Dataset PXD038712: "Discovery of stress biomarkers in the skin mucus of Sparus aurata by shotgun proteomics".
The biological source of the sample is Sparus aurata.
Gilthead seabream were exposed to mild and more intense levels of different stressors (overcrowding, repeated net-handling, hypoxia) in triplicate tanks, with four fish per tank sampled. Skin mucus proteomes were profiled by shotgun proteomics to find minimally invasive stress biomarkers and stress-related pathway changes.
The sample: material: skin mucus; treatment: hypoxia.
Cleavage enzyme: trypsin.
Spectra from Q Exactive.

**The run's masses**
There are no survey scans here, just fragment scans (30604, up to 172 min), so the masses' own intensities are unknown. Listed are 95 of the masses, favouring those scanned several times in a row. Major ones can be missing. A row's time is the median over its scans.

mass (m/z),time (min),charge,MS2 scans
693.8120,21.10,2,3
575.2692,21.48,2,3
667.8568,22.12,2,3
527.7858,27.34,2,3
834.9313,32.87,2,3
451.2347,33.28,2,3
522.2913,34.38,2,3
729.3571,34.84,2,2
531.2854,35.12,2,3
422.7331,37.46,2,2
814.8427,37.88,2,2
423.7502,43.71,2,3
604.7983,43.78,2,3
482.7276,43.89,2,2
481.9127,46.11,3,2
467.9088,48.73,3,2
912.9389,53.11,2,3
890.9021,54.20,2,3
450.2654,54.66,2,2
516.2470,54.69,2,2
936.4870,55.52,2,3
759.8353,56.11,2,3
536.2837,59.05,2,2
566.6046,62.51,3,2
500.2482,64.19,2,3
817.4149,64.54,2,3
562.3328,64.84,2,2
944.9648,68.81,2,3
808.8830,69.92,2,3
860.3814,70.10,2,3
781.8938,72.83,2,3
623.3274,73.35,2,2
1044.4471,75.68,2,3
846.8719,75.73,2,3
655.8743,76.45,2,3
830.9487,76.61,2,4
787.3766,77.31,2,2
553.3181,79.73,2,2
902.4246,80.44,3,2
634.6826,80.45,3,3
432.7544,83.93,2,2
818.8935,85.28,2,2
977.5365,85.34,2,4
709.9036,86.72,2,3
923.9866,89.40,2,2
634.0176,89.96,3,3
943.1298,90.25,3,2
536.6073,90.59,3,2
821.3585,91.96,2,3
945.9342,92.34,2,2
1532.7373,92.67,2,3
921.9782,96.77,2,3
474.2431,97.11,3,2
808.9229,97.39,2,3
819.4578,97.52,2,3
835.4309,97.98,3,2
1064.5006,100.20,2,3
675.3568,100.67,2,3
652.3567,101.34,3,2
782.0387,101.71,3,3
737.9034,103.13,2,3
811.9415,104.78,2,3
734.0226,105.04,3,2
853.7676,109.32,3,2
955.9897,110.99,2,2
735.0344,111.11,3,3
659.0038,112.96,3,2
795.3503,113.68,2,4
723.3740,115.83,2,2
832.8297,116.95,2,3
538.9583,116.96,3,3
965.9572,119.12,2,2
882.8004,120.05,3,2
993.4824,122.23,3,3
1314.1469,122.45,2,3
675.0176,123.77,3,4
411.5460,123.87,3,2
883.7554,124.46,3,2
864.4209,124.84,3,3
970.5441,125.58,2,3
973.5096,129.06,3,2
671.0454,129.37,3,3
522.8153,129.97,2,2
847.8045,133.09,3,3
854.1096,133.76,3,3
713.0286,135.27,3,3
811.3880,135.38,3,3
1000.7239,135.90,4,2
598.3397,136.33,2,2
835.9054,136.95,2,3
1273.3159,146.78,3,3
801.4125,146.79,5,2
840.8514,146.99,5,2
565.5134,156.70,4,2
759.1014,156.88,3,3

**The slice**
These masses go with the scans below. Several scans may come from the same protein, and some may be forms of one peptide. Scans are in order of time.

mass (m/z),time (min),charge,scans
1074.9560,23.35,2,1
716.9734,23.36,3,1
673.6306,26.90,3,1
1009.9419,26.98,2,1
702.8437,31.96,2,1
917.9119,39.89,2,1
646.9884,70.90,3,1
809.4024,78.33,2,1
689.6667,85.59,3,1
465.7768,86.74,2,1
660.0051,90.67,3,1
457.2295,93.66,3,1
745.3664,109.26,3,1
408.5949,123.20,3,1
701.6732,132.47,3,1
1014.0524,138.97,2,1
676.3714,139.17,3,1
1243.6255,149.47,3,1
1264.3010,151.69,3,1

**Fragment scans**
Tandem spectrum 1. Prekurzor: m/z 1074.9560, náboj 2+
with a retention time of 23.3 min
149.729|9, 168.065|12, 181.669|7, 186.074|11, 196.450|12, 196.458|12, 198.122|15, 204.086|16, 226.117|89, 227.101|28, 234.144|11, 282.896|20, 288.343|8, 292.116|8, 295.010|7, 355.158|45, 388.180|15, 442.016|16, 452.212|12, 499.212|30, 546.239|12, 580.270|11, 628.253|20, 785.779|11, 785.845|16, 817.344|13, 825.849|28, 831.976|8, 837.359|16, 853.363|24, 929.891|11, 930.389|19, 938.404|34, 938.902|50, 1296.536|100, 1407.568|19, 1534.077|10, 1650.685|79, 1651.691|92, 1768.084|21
Potential peptides:
#1 SGEPQPEQPETDETSSSESK 0.60
From: CAAX prenyl protease (ZMPSTE24, A0A671TXU1), if the peptide is right
Fragment ions: {"1296.536": "y12", "1651.691": "y15 isotope", "1650.685": "y15", "938.902": "y17^2 isotope", "355.158": "internal EPQ", "938.404": "y17^2", "499.212": "b5", "825.849": "y15^2", "853.363": "b8", "930.389": "y17-NH3^2 isotope", "452.212": "internal EPQP", "929.891": "y17-NH3^2", "234.144": "y2", "580.270": "internal PQPEQ"}

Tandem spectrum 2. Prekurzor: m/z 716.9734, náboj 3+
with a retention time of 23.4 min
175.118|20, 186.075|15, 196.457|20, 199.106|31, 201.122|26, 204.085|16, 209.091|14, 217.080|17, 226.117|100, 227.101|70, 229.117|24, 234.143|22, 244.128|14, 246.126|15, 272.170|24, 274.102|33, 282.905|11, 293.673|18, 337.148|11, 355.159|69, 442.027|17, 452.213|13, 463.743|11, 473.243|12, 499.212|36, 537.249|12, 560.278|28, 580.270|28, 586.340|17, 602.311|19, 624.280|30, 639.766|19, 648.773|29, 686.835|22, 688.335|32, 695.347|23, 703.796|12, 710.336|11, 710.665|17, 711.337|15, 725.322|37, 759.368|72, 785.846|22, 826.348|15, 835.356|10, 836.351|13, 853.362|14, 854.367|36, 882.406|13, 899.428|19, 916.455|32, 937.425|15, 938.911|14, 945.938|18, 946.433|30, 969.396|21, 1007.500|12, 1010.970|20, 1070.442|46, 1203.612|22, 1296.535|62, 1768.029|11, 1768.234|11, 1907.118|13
Potential peptides:
#1 SGEPQPEQPETDETSSSESK 0.99
From: CAAX prenyl protease (ZMPSTE24, A0A671TXU1)
Fragment ions: {"355.159": "internal EPQ", "1296.535": "y12", "1070.442": "y10", "725.322": "y7", "854.367": "y8", "499.212": "b5", "274.102": "b3", "624.280": "y6", "648.773": "y12^2", "580.270": "internal PQPEQ", "234.143": "y2", "969.396": "y9", "639.766": "y12-H2O^2", "853.362": "b8", "452.213": "internal EPQP", "537.249": "y5", "703.796": "y13-H2O^2", "337.148": "internal EPQ-H2O", "835.356": "b8-H2O"}

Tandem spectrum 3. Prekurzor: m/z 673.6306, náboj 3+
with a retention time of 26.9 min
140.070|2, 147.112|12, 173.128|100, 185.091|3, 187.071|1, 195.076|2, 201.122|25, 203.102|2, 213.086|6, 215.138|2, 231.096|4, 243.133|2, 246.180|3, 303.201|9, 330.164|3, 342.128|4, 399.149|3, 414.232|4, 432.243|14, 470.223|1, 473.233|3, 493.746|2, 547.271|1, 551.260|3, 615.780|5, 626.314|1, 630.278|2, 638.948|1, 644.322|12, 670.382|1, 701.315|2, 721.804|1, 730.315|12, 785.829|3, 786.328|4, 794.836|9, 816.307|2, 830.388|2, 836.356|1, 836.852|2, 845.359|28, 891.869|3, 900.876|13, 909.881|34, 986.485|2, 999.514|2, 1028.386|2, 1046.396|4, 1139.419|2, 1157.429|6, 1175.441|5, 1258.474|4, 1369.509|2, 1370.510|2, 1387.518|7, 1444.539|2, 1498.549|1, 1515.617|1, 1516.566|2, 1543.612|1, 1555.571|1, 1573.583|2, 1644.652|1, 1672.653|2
Potential peptides:
#1 SLETENDEDRGEPDEGVK 0.99
From: von Willebrand factor A domain-containing protein 5A-like (LOC115566878, A0A671W736)
Fragment ions: {"173.128": "a2", "909.881": "y16^2", "845.359": "y15^2", "201.122": "b2", "432.243": "y4", "900.876": "y16-H2O^2", "147.112": "y1", "730.315": "y13^2", "644.322": "y6", "303.201": "y3", "794.836": "y14^2", "213.086": "internal PD", "615.780": "y11^2", "231.096": "internal ET", "786.328": "y14-NH3^2", "342.128": "internal EPD", "414.232": "y4-H2O", "399.149": "internal GEPD", "330.164": "b3", "185.091": "internal PD-CO", "785.829": "y14-H2O^2", "246.180": "y2", "551.260": "y10^2", "203.102": "internal ET-CO", "986.485": "y9", "493.746": "y9^2", "836.852": "y15-NH3^2", "830.388": "y8", "215.138": "internal LE-CO", "243.133": "internal LE", "836.356": "y15-H2O^2", "721.804": "y13-NH3^2", "187.071": "internal GE", "626.314": "y6-H2O", "547.271": "y5"}

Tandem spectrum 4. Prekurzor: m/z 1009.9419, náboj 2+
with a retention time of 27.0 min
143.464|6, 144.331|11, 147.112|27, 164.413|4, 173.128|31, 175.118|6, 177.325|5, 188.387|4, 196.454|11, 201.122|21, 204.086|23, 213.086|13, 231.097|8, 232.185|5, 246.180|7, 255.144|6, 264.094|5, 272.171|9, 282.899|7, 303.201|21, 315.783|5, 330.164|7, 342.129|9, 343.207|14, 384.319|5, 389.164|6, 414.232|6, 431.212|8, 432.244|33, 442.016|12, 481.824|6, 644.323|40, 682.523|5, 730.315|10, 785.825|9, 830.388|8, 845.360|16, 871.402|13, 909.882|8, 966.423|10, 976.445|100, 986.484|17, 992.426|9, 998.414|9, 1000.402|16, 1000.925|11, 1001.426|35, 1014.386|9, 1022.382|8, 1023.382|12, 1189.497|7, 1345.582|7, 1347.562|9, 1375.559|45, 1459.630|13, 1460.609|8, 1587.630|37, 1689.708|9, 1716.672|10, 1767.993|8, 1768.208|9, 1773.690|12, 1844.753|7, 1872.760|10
The same neutral mass as scan 3, in a different charge state and at about the same time. The peaks in common include that scan's y3, y4, y6, y8, y9, y13^2, y15^2 and y16^2.
Potential peptides:
#1 SLETENDEDRGEPDEGVK 0.99
From: von Willebrand factor A domain-containing protein 5A-like (LOC115566878, A0A671W736)
Fragment ions: {"1375.559": "b12", "644.323": "y6", "1587.630": "b14", "1001.426": "prec-NH3^2", "432.244": "y4", "173.128": "a2", "147.112": "y1", "303.201": "y3", "201.122": "b2", "986.484": "y9", "845.360": "y15^2", "213.086": "internal PD", "1459.630": "y13", "1773.690": "b16", "1000.925": "prec-H2O^2", "1716.672": "b15", "1872.760": "b17", "966.423": "y17^2", "730.315": "y13^2", "1347.562": "a12", "342.129": "internal EPD", "1689.708": "y15", "231.097": "internal ET", "909.882": "y16^2", "431.212": "b4", "830.388": "y8", "246.180": "y2", "330.164": "b3", "1189.497": "b10", "1345.582": "y12", "414.232": "y4-H2O"}

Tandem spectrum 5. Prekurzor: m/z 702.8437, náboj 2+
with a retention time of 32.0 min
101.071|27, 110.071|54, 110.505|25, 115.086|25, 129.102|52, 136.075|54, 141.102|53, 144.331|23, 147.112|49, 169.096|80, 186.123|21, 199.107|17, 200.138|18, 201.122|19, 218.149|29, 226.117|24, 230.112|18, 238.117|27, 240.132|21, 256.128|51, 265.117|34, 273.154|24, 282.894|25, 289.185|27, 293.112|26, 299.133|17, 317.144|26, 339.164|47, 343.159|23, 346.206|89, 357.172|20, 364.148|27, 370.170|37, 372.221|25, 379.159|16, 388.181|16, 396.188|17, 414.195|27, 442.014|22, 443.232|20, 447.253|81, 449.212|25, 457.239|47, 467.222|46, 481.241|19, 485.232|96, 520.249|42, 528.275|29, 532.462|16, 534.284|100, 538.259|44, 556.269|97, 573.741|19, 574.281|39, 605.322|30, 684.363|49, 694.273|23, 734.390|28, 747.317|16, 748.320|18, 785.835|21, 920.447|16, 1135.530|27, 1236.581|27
Potential peptides:
#1 APTSQESQLNAMK 0.85
From: Integrator complex subunit 12 (INTS12, A0A671X0L2)
Fragment ions: {"485.232": "b5", "169.096": "b2", "141.102": "a2", "129.102": "y1-H2O", "147.112": "y1", "457.239": "a5", "339.164": "b4-H2O", "467.222": "b5-H2O", "101.071": "imm(Q)", "1236.581": "y11", "1135.530": "y10", "414.195": "internal PTSQ", "317.144": "internal TSQ", "357.172": "b4", "299.133": "internal TSQ-H2O", "920.447": "y8"}

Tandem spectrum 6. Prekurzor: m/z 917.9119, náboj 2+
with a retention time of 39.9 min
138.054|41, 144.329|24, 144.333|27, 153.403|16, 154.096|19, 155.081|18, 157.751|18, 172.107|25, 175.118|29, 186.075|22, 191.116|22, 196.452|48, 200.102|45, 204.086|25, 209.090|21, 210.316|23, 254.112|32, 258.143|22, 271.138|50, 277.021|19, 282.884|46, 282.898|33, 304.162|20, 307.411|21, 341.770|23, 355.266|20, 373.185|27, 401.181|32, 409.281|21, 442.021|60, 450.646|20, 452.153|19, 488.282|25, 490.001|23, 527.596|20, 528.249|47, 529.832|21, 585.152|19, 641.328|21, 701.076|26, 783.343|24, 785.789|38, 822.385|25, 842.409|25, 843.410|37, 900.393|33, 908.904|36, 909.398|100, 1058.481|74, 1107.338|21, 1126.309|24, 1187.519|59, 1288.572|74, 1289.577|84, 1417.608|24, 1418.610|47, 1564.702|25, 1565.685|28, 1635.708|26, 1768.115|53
Potential peptides:
#1 QAAFETESENSLSHER 0.99
From: Engulfment and cell motility 3 (ELMO3, A0A671UVL0)
Fragment ions: {"909.398": "prec-NH3^2", "1289.577": "y11 isotope", "1288.572": "y11", "1058.481": "y9", "1187.519": "y10", "271.138": "b3", "528.249": "y4", "200.102": "b2", "908.904": "prec-H2O^2", "401.181": "b4-NH3", "254.112": "b3-NH3", "175.118": "y1", "1635.708": "y14", "172.107": "a2", "842.409": "y7", "1417.608": "y12", "641.328": "y5", "304.162": "y2"}

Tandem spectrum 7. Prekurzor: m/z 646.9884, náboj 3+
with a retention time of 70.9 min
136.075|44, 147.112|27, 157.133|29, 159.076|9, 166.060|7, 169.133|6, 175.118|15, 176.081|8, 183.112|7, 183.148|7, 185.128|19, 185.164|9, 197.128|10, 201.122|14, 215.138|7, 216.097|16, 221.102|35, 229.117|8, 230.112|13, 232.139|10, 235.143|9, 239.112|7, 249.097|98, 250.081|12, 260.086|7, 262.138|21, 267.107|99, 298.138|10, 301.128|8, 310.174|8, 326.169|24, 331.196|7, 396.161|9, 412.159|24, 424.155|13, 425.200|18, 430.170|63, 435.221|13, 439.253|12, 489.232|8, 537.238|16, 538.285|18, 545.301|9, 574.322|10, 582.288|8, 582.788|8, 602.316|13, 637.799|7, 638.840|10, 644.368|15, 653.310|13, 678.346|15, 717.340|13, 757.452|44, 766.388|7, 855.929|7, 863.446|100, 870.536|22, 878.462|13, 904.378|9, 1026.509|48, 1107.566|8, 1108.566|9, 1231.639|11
Potential peptides:
#1 VQQYKEHYPLDLYDK 0.99
From: 2-oxoisovalerate dehydrogenase subunit alpha (BCKDHA, A0A671XLX9)
Fragment ions: {"863.446": "y7", "430.170": "internal EHY", "1026.509": "y8", "136.075": "imm(Y)", "147.112": "y1", "412.159": "internal EHY-H2O", "326.169": "internal PLD", "262.138": "y2", "425.200": "y3", "538.285": "y4", "653.310": "y5", "602.316": "internal PLDLY", "717.340": "internal PLDLYD", "439.253": "internal PLDL", "489.232": "internal YPLD", "582.288": "y9^2", "582.788": "y9^2 isotope", "766.388": "y6", "637.799": "y10-H2O^2"}

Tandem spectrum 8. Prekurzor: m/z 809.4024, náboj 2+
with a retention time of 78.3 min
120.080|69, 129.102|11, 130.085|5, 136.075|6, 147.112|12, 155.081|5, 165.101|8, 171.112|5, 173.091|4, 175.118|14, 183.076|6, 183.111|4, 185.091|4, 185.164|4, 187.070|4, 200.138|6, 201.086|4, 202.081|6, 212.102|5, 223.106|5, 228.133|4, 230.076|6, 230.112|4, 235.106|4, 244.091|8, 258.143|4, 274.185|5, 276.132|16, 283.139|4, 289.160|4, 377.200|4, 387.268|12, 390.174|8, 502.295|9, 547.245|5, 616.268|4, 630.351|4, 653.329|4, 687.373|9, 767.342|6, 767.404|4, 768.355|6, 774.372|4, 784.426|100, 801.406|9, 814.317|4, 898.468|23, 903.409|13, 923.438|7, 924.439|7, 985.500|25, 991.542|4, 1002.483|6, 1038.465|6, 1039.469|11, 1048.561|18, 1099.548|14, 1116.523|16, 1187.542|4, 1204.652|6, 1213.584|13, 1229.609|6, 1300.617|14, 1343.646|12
Potential peptides:
#1 LGFSNNSNPGQDLVR 0.99
From: Engulfment and cell motility 3 (ELMO3, A0A671UVL0)
Fragment ions: {"784.426": "y7", "120.080": "imm(F)", "985.500": "y9", "898.468": "y8", "1300.617": "y12", "1099.548": "y10", "175.118": "y1", "1213.584": "y11", "387.268": "y3", "502.295": "y4", "687.373": "y6", "244.091": "internal QD", "202.081": "internal SN", "171.112": "b2", "274.185": "y2", "155.081": "internal PG", "212.102": "internal NP", "767.404": "y7-NH3", "616.268": "b6-NH3", "235.106": "internal FS", "630.351": "y5", "283.139": "internal PGQ"}

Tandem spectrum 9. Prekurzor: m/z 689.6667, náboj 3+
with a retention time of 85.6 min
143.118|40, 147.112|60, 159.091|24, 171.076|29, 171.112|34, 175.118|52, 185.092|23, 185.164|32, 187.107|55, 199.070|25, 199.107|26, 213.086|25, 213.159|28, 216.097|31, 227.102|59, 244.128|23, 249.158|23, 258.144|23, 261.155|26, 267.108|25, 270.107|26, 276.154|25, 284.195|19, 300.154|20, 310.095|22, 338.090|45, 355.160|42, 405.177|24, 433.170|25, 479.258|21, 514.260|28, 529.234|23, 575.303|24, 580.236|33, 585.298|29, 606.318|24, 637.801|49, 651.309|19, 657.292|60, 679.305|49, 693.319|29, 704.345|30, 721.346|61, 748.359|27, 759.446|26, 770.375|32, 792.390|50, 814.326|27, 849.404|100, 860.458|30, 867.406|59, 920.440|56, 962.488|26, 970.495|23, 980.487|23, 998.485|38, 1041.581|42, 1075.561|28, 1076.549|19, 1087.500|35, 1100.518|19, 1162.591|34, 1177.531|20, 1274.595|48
Potential peptides:
#1 QRDEQITSELYEADLEK 0.99
From: G kinase anchoring protein 1 (GKAP1, A0A671V6F0)
Fragment ions: {"657.292": "b5", "147.112": "y1", "867.406": "y7", "1087.500": "b9", "770.375": "b6", "704.345": "y6", "276.154": "y2", "575.303": "y5", "529.234": "b4", "258.144": "y2-H2O", "980.487": "y8", "300.154": "internal ADL"}

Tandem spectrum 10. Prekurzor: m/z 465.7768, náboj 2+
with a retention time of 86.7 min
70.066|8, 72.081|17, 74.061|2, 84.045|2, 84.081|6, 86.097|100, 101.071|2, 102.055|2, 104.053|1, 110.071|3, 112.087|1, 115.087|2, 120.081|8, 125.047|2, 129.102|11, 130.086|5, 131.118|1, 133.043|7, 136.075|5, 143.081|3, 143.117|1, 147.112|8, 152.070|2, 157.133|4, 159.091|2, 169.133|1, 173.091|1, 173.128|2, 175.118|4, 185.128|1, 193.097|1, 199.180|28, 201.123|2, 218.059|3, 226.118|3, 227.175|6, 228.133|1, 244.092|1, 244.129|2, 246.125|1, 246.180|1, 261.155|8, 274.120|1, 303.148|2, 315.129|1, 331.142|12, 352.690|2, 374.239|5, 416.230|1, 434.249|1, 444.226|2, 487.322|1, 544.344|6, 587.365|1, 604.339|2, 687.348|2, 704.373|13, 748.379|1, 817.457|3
Potential peptides:
#1 LLC[+57.0215]GLLNK 0.99
From: Macrophage migration inhibitory factor (MIF, A0A671UYP2)
Fragment ions: {"86.097": "imm(L/I)", "199.180": "a2", "704.373": "y6", "331.142": "internal LC[+57.0215]G", "129.102": "y1-H2O", "261.155": "y2", "147.112": "y1", "133.043": "imm(C(cam))", "84.081": "imm(K-NH3)", "544.344": "y5", "227.175": "b2", "374.239": "y3", "130.086": "y1-NH3", "218.059": "internal C[+57.0215]G", "817.457": "y7", "444.226": "b4", "352.690": "y6^2", "687.348": "y6-NH3", "244.129": "y2-NH3", "228.133": "internal LN", "274.120": "internal LC[+57.0215]", "416.230": "a4", "487.322": "y4", "246.125": "internal LC[+57.0215]-CO"}

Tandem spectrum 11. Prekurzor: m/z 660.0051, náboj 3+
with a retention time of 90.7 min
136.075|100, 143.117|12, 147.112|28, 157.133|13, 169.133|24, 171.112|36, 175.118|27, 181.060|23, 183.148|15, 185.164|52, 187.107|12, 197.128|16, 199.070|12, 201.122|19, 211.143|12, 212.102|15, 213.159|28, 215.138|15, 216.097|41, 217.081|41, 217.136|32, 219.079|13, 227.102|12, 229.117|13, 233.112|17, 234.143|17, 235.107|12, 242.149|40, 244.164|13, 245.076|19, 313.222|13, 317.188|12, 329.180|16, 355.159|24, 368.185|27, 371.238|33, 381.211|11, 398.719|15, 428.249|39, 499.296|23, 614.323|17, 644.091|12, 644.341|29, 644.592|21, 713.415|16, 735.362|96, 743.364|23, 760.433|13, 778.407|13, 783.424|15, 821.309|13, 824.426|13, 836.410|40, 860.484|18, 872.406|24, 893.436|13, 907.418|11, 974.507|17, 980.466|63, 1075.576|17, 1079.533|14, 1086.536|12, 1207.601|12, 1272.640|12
Potential peptides:
#1 VLSQLTQTGDVTPEQFSK 0.90
From: Glucosamine 6-phosphate N-acetyltransferase (GNPNAT1, A0A671VEH9)
Fragment ions: {"735.362": "y6", "185.164": "a2", "836.410": "y7", "428.249": "b4", "147.112": "y1", "213.159": "b2", "368.185": "y6^2", "355.159": "internal PEQ", "234.143": "y2", "329.180": "internal LSQ", "381.211": "y3"}

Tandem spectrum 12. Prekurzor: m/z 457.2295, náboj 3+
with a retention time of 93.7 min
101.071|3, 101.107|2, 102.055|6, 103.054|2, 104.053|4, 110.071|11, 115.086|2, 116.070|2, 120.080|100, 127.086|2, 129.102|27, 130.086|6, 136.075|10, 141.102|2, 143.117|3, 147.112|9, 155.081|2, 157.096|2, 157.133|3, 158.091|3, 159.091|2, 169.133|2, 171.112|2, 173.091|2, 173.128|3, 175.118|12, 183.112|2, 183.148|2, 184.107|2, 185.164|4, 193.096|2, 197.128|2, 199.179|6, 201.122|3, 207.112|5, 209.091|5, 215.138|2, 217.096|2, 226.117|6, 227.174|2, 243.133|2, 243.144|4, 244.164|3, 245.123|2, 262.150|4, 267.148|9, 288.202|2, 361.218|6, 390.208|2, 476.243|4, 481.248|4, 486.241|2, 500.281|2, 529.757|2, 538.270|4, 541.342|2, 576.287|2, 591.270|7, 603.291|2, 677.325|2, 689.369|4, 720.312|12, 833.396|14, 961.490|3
Potential peptides:
#1 FFNKLEDDVSR 0.99
From: G kinase anchoring protein 1 (GKAP1, A0A671V6F0)
Fragment ions: {"120.080": "imm(F)", "833.396": "y7", "175.118": "y1", "720.312": "y6", "267.148": "a2", "591.270": "y5", "361.218": "y3", "102.055": "imm(E)", "262.150": "y2", "476.243": "y4", "243.144": "internal NK", "481.248": "y8^2", "538.270": "y9^2", "158.091": "y1-NH3", "961.490": "y8", "215.138": "internal LE-CO", "245.123": "y2-NH3", "243.133": "internal LE", "101.107": "imm(K)", "390.208": "b6^2", "529.757": "y9-NH3^2", "603.291": "y10-NH3^2"}

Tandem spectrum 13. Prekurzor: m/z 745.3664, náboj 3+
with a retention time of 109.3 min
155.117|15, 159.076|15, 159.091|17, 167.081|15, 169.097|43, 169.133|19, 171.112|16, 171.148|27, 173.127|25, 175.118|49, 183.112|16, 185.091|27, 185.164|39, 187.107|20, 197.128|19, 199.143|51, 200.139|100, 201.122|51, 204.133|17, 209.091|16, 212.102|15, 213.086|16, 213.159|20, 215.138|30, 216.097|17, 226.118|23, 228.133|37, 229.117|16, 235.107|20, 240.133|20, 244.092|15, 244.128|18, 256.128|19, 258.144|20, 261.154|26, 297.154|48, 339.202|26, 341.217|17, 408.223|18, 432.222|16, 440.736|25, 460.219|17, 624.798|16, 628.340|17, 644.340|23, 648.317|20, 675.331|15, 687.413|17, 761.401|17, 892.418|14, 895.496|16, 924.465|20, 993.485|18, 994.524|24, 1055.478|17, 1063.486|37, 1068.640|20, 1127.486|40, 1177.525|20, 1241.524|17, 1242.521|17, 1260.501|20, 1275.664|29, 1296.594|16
Potential peptides:
#1 PAQYIAVHINPDQTM[+15.9949]MFGGK 0.65
#2 PAQYIAVHINPDQTMM[+15.9949]FGGK 0.35
Same sequence; the site is what is uncertain.
From: Macrophage migration inhibitory factor (MIF, A0A671UYP2)
Fragment ions under the best match: {"297.154": "b3", "169.097": "b2", "1127.486": "y10", "1063.486": "y10-CH4SO", "261.154": "y3", "440.736": "b8^2", "644.340": "b6", "187.107": "y2-NH3", "1177.525": "y11-CH4SO", "244.128": "y3-NH3", "408.223": "y4", "204.133": "y2", "1242.521": "y11 isotope", "460.219": "b4", "1241.524": "y11", "432.222": "b8-NH3^2"}

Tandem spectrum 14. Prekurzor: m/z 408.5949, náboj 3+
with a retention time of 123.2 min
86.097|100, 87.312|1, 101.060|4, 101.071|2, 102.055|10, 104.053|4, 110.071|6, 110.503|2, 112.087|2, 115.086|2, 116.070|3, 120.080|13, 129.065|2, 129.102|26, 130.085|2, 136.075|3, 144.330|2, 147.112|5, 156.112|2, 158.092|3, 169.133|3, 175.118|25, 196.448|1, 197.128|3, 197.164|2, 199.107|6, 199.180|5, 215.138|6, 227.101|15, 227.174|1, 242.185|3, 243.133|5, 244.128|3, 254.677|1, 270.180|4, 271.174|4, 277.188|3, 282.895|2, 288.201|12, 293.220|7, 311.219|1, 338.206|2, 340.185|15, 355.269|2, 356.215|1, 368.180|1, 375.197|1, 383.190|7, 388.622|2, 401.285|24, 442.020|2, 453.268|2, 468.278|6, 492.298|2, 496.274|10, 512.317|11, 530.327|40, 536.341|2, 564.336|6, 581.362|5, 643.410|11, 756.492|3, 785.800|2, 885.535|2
Potential peptides:
#1 LKPELLELIR 0.98
From: Engulfment and cell motility 3 (ELMO3, A0A671UVL0)
Fragment ions: {"86.097": "imm(L/I)", "530.327": "y4", "175.118": "y1", "401.285": "y3", "340.185": "internal PEL", "227.101": "internal PE", "288.201": "y2", "512.317": "y4-H2O", "643.410": "y5", "102.055": "imm(E)", "468.278": "b4", "564.336": "b5-NH3", "199.107": "internal PE-CO", "215.138": "internal EL-CO", "581.362": "b5", "243.133": "internal EL", "199.180": "internal LL-CO", "271.174": "y2-NH3", "756.492": "y6", "158.092": "y1-NH3", "242.185": "b2", "885.535": "y7", "453.268": "internal PELL", "112.087": "imm(R-NH3)", "338.206": "internal ELL-H2O", "356.215": "internal ELL", "227.174": "internal LL"}

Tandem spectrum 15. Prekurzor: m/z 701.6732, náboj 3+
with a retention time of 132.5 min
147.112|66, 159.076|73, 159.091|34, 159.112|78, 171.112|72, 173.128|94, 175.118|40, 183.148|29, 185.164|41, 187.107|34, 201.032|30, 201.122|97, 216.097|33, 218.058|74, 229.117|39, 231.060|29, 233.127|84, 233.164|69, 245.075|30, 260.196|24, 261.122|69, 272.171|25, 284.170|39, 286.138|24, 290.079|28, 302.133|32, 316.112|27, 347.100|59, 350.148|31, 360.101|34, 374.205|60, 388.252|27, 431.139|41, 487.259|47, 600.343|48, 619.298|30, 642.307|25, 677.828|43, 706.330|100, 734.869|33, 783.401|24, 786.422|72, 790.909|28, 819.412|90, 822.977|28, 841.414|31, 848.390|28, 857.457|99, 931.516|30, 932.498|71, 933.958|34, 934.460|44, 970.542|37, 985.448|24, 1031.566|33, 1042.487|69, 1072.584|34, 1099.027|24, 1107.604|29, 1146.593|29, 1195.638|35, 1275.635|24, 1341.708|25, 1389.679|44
Potential peptides:
#1 VADDEALNEDVLLSMGFHK 0.99
From: Hyaluronan and proteoglycan link protein 1a (hapln1, A0A671YB31)
Fragment ions: {"706.330": "y6", "819.412": "y7", "171.112": "b2", "932.498": "y8", "147.112": "y1", "1389.679": "y12", "431.139": "internal ADDE", "284.170": "y2", "360.101": "internal DDE", "1031.566": "y9", "619.298": "y5", "1146.593": "y10", "316.112": "internal DEA", "1275.635": "y11", "286.138": "b3"}

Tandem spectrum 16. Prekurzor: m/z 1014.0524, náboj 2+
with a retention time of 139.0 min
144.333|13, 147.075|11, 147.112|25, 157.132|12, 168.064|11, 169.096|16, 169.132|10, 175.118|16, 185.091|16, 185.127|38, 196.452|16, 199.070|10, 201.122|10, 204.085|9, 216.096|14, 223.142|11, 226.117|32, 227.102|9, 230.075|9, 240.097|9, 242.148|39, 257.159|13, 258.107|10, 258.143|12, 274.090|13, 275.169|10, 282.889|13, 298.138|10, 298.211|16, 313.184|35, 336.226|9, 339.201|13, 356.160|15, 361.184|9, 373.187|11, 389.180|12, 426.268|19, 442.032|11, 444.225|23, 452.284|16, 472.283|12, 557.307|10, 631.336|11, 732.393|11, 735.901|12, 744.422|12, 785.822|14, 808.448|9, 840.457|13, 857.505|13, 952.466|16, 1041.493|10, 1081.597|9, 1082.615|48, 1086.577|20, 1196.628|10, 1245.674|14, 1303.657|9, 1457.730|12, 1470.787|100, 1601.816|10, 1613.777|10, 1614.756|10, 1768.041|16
Potential peptides:
#1 IAIQMPGAYPQLIQLDQK 0.99
From: Engulfment and cell motility 3 (ELMO3, A0A671UVL0)
Fragment ions: {"1470.787": "y13", "1082.615": "y9", "185.127": "b2", "313.184": "internal AIQ", "226.117": "internal PGA", "147.112": "y1", "444.225": "internal AIQM", "426.268": "b4", "298.211": "b3", "452.284": "internal PQLI", "1245.674": "y10", "857.505": "y7", "257.159": "y2-H2O", "339.201": "internal PQL", "744.422": "y6", "389.180": "internal YPQ", "735.901": "y13^2", "258.143": "y2-NH3", "157.132": "a2", "373.187": "internal IQM", "631.336": "y5", "275.169": "y2", "557.307": "b5", "1601.816": "y14"}

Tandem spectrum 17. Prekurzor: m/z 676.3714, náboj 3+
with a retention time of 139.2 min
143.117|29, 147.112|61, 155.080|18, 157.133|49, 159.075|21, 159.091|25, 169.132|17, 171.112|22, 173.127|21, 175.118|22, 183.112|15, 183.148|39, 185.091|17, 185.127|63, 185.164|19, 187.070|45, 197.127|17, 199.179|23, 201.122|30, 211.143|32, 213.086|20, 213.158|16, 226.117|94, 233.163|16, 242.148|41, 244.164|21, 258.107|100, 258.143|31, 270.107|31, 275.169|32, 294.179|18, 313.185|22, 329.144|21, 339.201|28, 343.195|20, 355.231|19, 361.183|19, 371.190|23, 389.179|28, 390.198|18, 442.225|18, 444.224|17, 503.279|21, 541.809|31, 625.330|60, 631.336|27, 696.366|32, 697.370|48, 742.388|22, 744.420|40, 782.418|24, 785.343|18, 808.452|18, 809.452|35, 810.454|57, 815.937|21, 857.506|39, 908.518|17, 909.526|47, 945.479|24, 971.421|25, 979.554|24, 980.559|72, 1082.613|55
The same neutral mass as scan 16, in a different charge state and at about the same time. The peaks in common include that scan's b2, y1, y2, y5, y6, y7 and y9.
Potential peptides:
#1 IAIQMPGAYPQLIQLDQK 0.99
From: Engulfment and cell motility 3 (ELMO3, A0A671UVL0)
Fragment ions: {"226.117": "internal PGA", "185.127": "b2", "147.112": "y1", "1082.613": "y9", "157.133": "a2", "744.420": "y6", "857.506": "y7", "275.169": "y2", "541.809": "y9^2", "258.143": "y2-NH3", "389.179": "internal YPQ", "339.201": "internal PQL", "631.336": "y5", "945.479": "b9", "782.418": "b8", "313.185": "internal AIQ", "503.279": "y4", "355.231": "internal QLI", "390.198": "y3", "444.224": "internal AIQM"}

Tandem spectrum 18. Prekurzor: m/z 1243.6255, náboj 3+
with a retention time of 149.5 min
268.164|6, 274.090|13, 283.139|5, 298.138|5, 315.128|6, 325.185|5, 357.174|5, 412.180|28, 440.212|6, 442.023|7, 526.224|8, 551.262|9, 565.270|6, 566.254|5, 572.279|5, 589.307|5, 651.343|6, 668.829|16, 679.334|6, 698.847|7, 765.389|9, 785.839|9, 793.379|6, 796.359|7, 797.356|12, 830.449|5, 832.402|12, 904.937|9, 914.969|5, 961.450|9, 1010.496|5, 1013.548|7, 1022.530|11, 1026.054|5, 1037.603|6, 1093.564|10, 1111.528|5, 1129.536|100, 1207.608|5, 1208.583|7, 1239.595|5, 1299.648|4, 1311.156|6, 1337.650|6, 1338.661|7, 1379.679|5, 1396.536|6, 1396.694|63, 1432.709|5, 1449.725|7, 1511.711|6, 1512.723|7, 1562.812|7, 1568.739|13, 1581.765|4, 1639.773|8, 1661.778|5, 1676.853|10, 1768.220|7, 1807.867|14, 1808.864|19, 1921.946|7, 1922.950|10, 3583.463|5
Potential peptides:
#1 SSAPPPC[+57.0215]VTLSGIANELLNPAAGDPGIPAEGWQQWK 0.90
From: G kinase anchoring protein 1 (GKAP1, A0A671V6F0)
Fragment ions: {"1129.536": "y9", "1396.694": "y12", "412.180": "internal PAAGD", "1808.864": "y17 isotope", "1807.867": "y17", "1568.739": "y14", "832.402": "y6", "1922.950": "b19 isotope", "961.450": "y7", "551.262": "internal PPPC[+57.0215]V", "1639.773": "y15", "1338.661": "b14", "1921.946": "b19", "698.847": "y12^2", "796.359": "b8", "1512.723": "y13 isotope", "268.164": "internal PGI", "1511.711": "y13", "315.128": "internal ANE", "440.212": "b5", "565.270": "y9^2", "589.307": "y4", "1010.496": "b10", "283.139": "internal NPA", "357.174": "internal NEL", "1111.528": "y9-H2O", "298.138": "internal PAE", "1379.679": "y12-NH3", "325.185": "internal LNP", "572.279": "y4-NH3", "1581.765": "b16", "1299.648": "y11"}

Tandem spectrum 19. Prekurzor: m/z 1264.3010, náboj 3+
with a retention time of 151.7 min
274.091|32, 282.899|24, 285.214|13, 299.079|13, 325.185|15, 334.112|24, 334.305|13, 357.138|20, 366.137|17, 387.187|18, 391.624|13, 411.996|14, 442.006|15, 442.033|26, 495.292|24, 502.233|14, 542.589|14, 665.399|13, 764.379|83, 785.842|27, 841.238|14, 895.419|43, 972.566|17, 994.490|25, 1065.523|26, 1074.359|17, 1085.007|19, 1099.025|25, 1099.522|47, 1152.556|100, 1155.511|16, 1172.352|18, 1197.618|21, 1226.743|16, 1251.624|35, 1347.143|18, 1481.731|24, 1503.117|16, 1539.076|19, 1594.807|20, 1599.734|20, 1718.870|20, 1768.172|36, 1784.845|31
Potential peptides:
#1 VVLNDRDPNEPGSDYINANIIMVVSAVMPELDYK 0.90
From: Tyrosine-protein phosphatase non-receptor type (PTPN11, A0A671UNA0)
Fragment ions: {"1152.556": "b10", "764.379": "y6", "1099.522": "b20^2 isotope", "895.419": "y7", "1251.624": "y11", "1784.845": "b16", "1065.523": "y9", "994.490": "y8", "1099.025": "b20^2", "1481.731": "y13", "1594.807": "y14", "357.138": "internal PGSD"}

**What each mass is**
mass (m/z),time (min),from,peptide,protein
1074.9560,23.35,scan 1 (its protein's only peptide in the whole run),SGEPQPEQPETDETSSSESK (uncertain),"ZMPSTE24, if the peptide is right (rests on one peptide)"
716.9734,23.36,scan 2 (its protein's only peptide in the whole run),SGEPQPEQPETDETSSSESK,ZMPSTE24 (rests on one peptide)
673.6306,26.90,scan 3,SLETENDEDRGEPDEGVK,von Willebrand factor A domain-containing protein 5A-like (A0A671W736)
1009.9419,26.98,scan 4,SLETENDEDRGEPDEGVK,von Willebrand factor A domain-containing protein 5A-like (A0A671W736)
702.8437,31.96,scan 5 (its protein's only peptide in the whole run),APTSQESQLNAMK,INTS12 (rests on one peptide)
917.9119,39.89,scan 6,QAAFETESENSLSHER,ELMO3
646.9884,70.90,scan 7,VQQYKEHYPLDLYDK,BCKDHA
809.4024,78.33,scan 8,LGFSNNSNPGQDLVR,ELMO3
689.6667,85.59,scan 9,QRDEQITSELYEADLEK,GKAP1
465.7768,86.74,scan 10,LLC[+57.0215]GLLNK,MIF
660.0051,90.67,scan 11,VLSQLTQTGDVTPEQFSK,GNPNAT1
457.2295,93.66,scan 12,FFNKLEDDVSR,GKAP1
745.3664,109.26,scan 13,PAQYIAVHINPDQTM[+15.9949]MFGGK (site uncertain),MIF
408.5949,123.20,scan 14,LKPELLELIR,ELMO3
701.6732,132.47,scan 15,VADDEALNEDVLLSMGFHK,hapln1
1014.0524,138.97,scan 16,IAIQMPGAYPQLIQLDQK,ELMO3
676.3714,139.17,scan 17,IAIQMPGAYPQLIQLDQK,ELMO3
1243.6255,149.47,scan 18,SSAPPPC[+57.0215]VTLSGIANELLNPAAGDPGIPAEGWQQWK,GKAP1
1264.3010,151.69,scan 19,VVLNDRDPNEPGSDYINANIIMVVSAVMPELDYK,PTPN11

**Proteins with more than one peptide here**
- Scans 6, 8, 14, 16 and 17: 4 peptides of Engulfment and cell motility 3 (ELMO3, A0A671UVL0). These scans cover residues 10-27, 317-332, 344-358 and 525-534 of its 715 residues.
- Scans 9, 12 and 18: 3 peptides of G kinase anchoring protein 1 (GKAP1, A0A671V6F0). These scans cover residues 93-145 and 232-242 of its 382 residues.
- Scans 10 and 13: 2 peptides of Macrophage migration inhibitory factor (MIF, A0A671UYP2). These scans cover residues 34-53 and 79-86 of its 123 residues.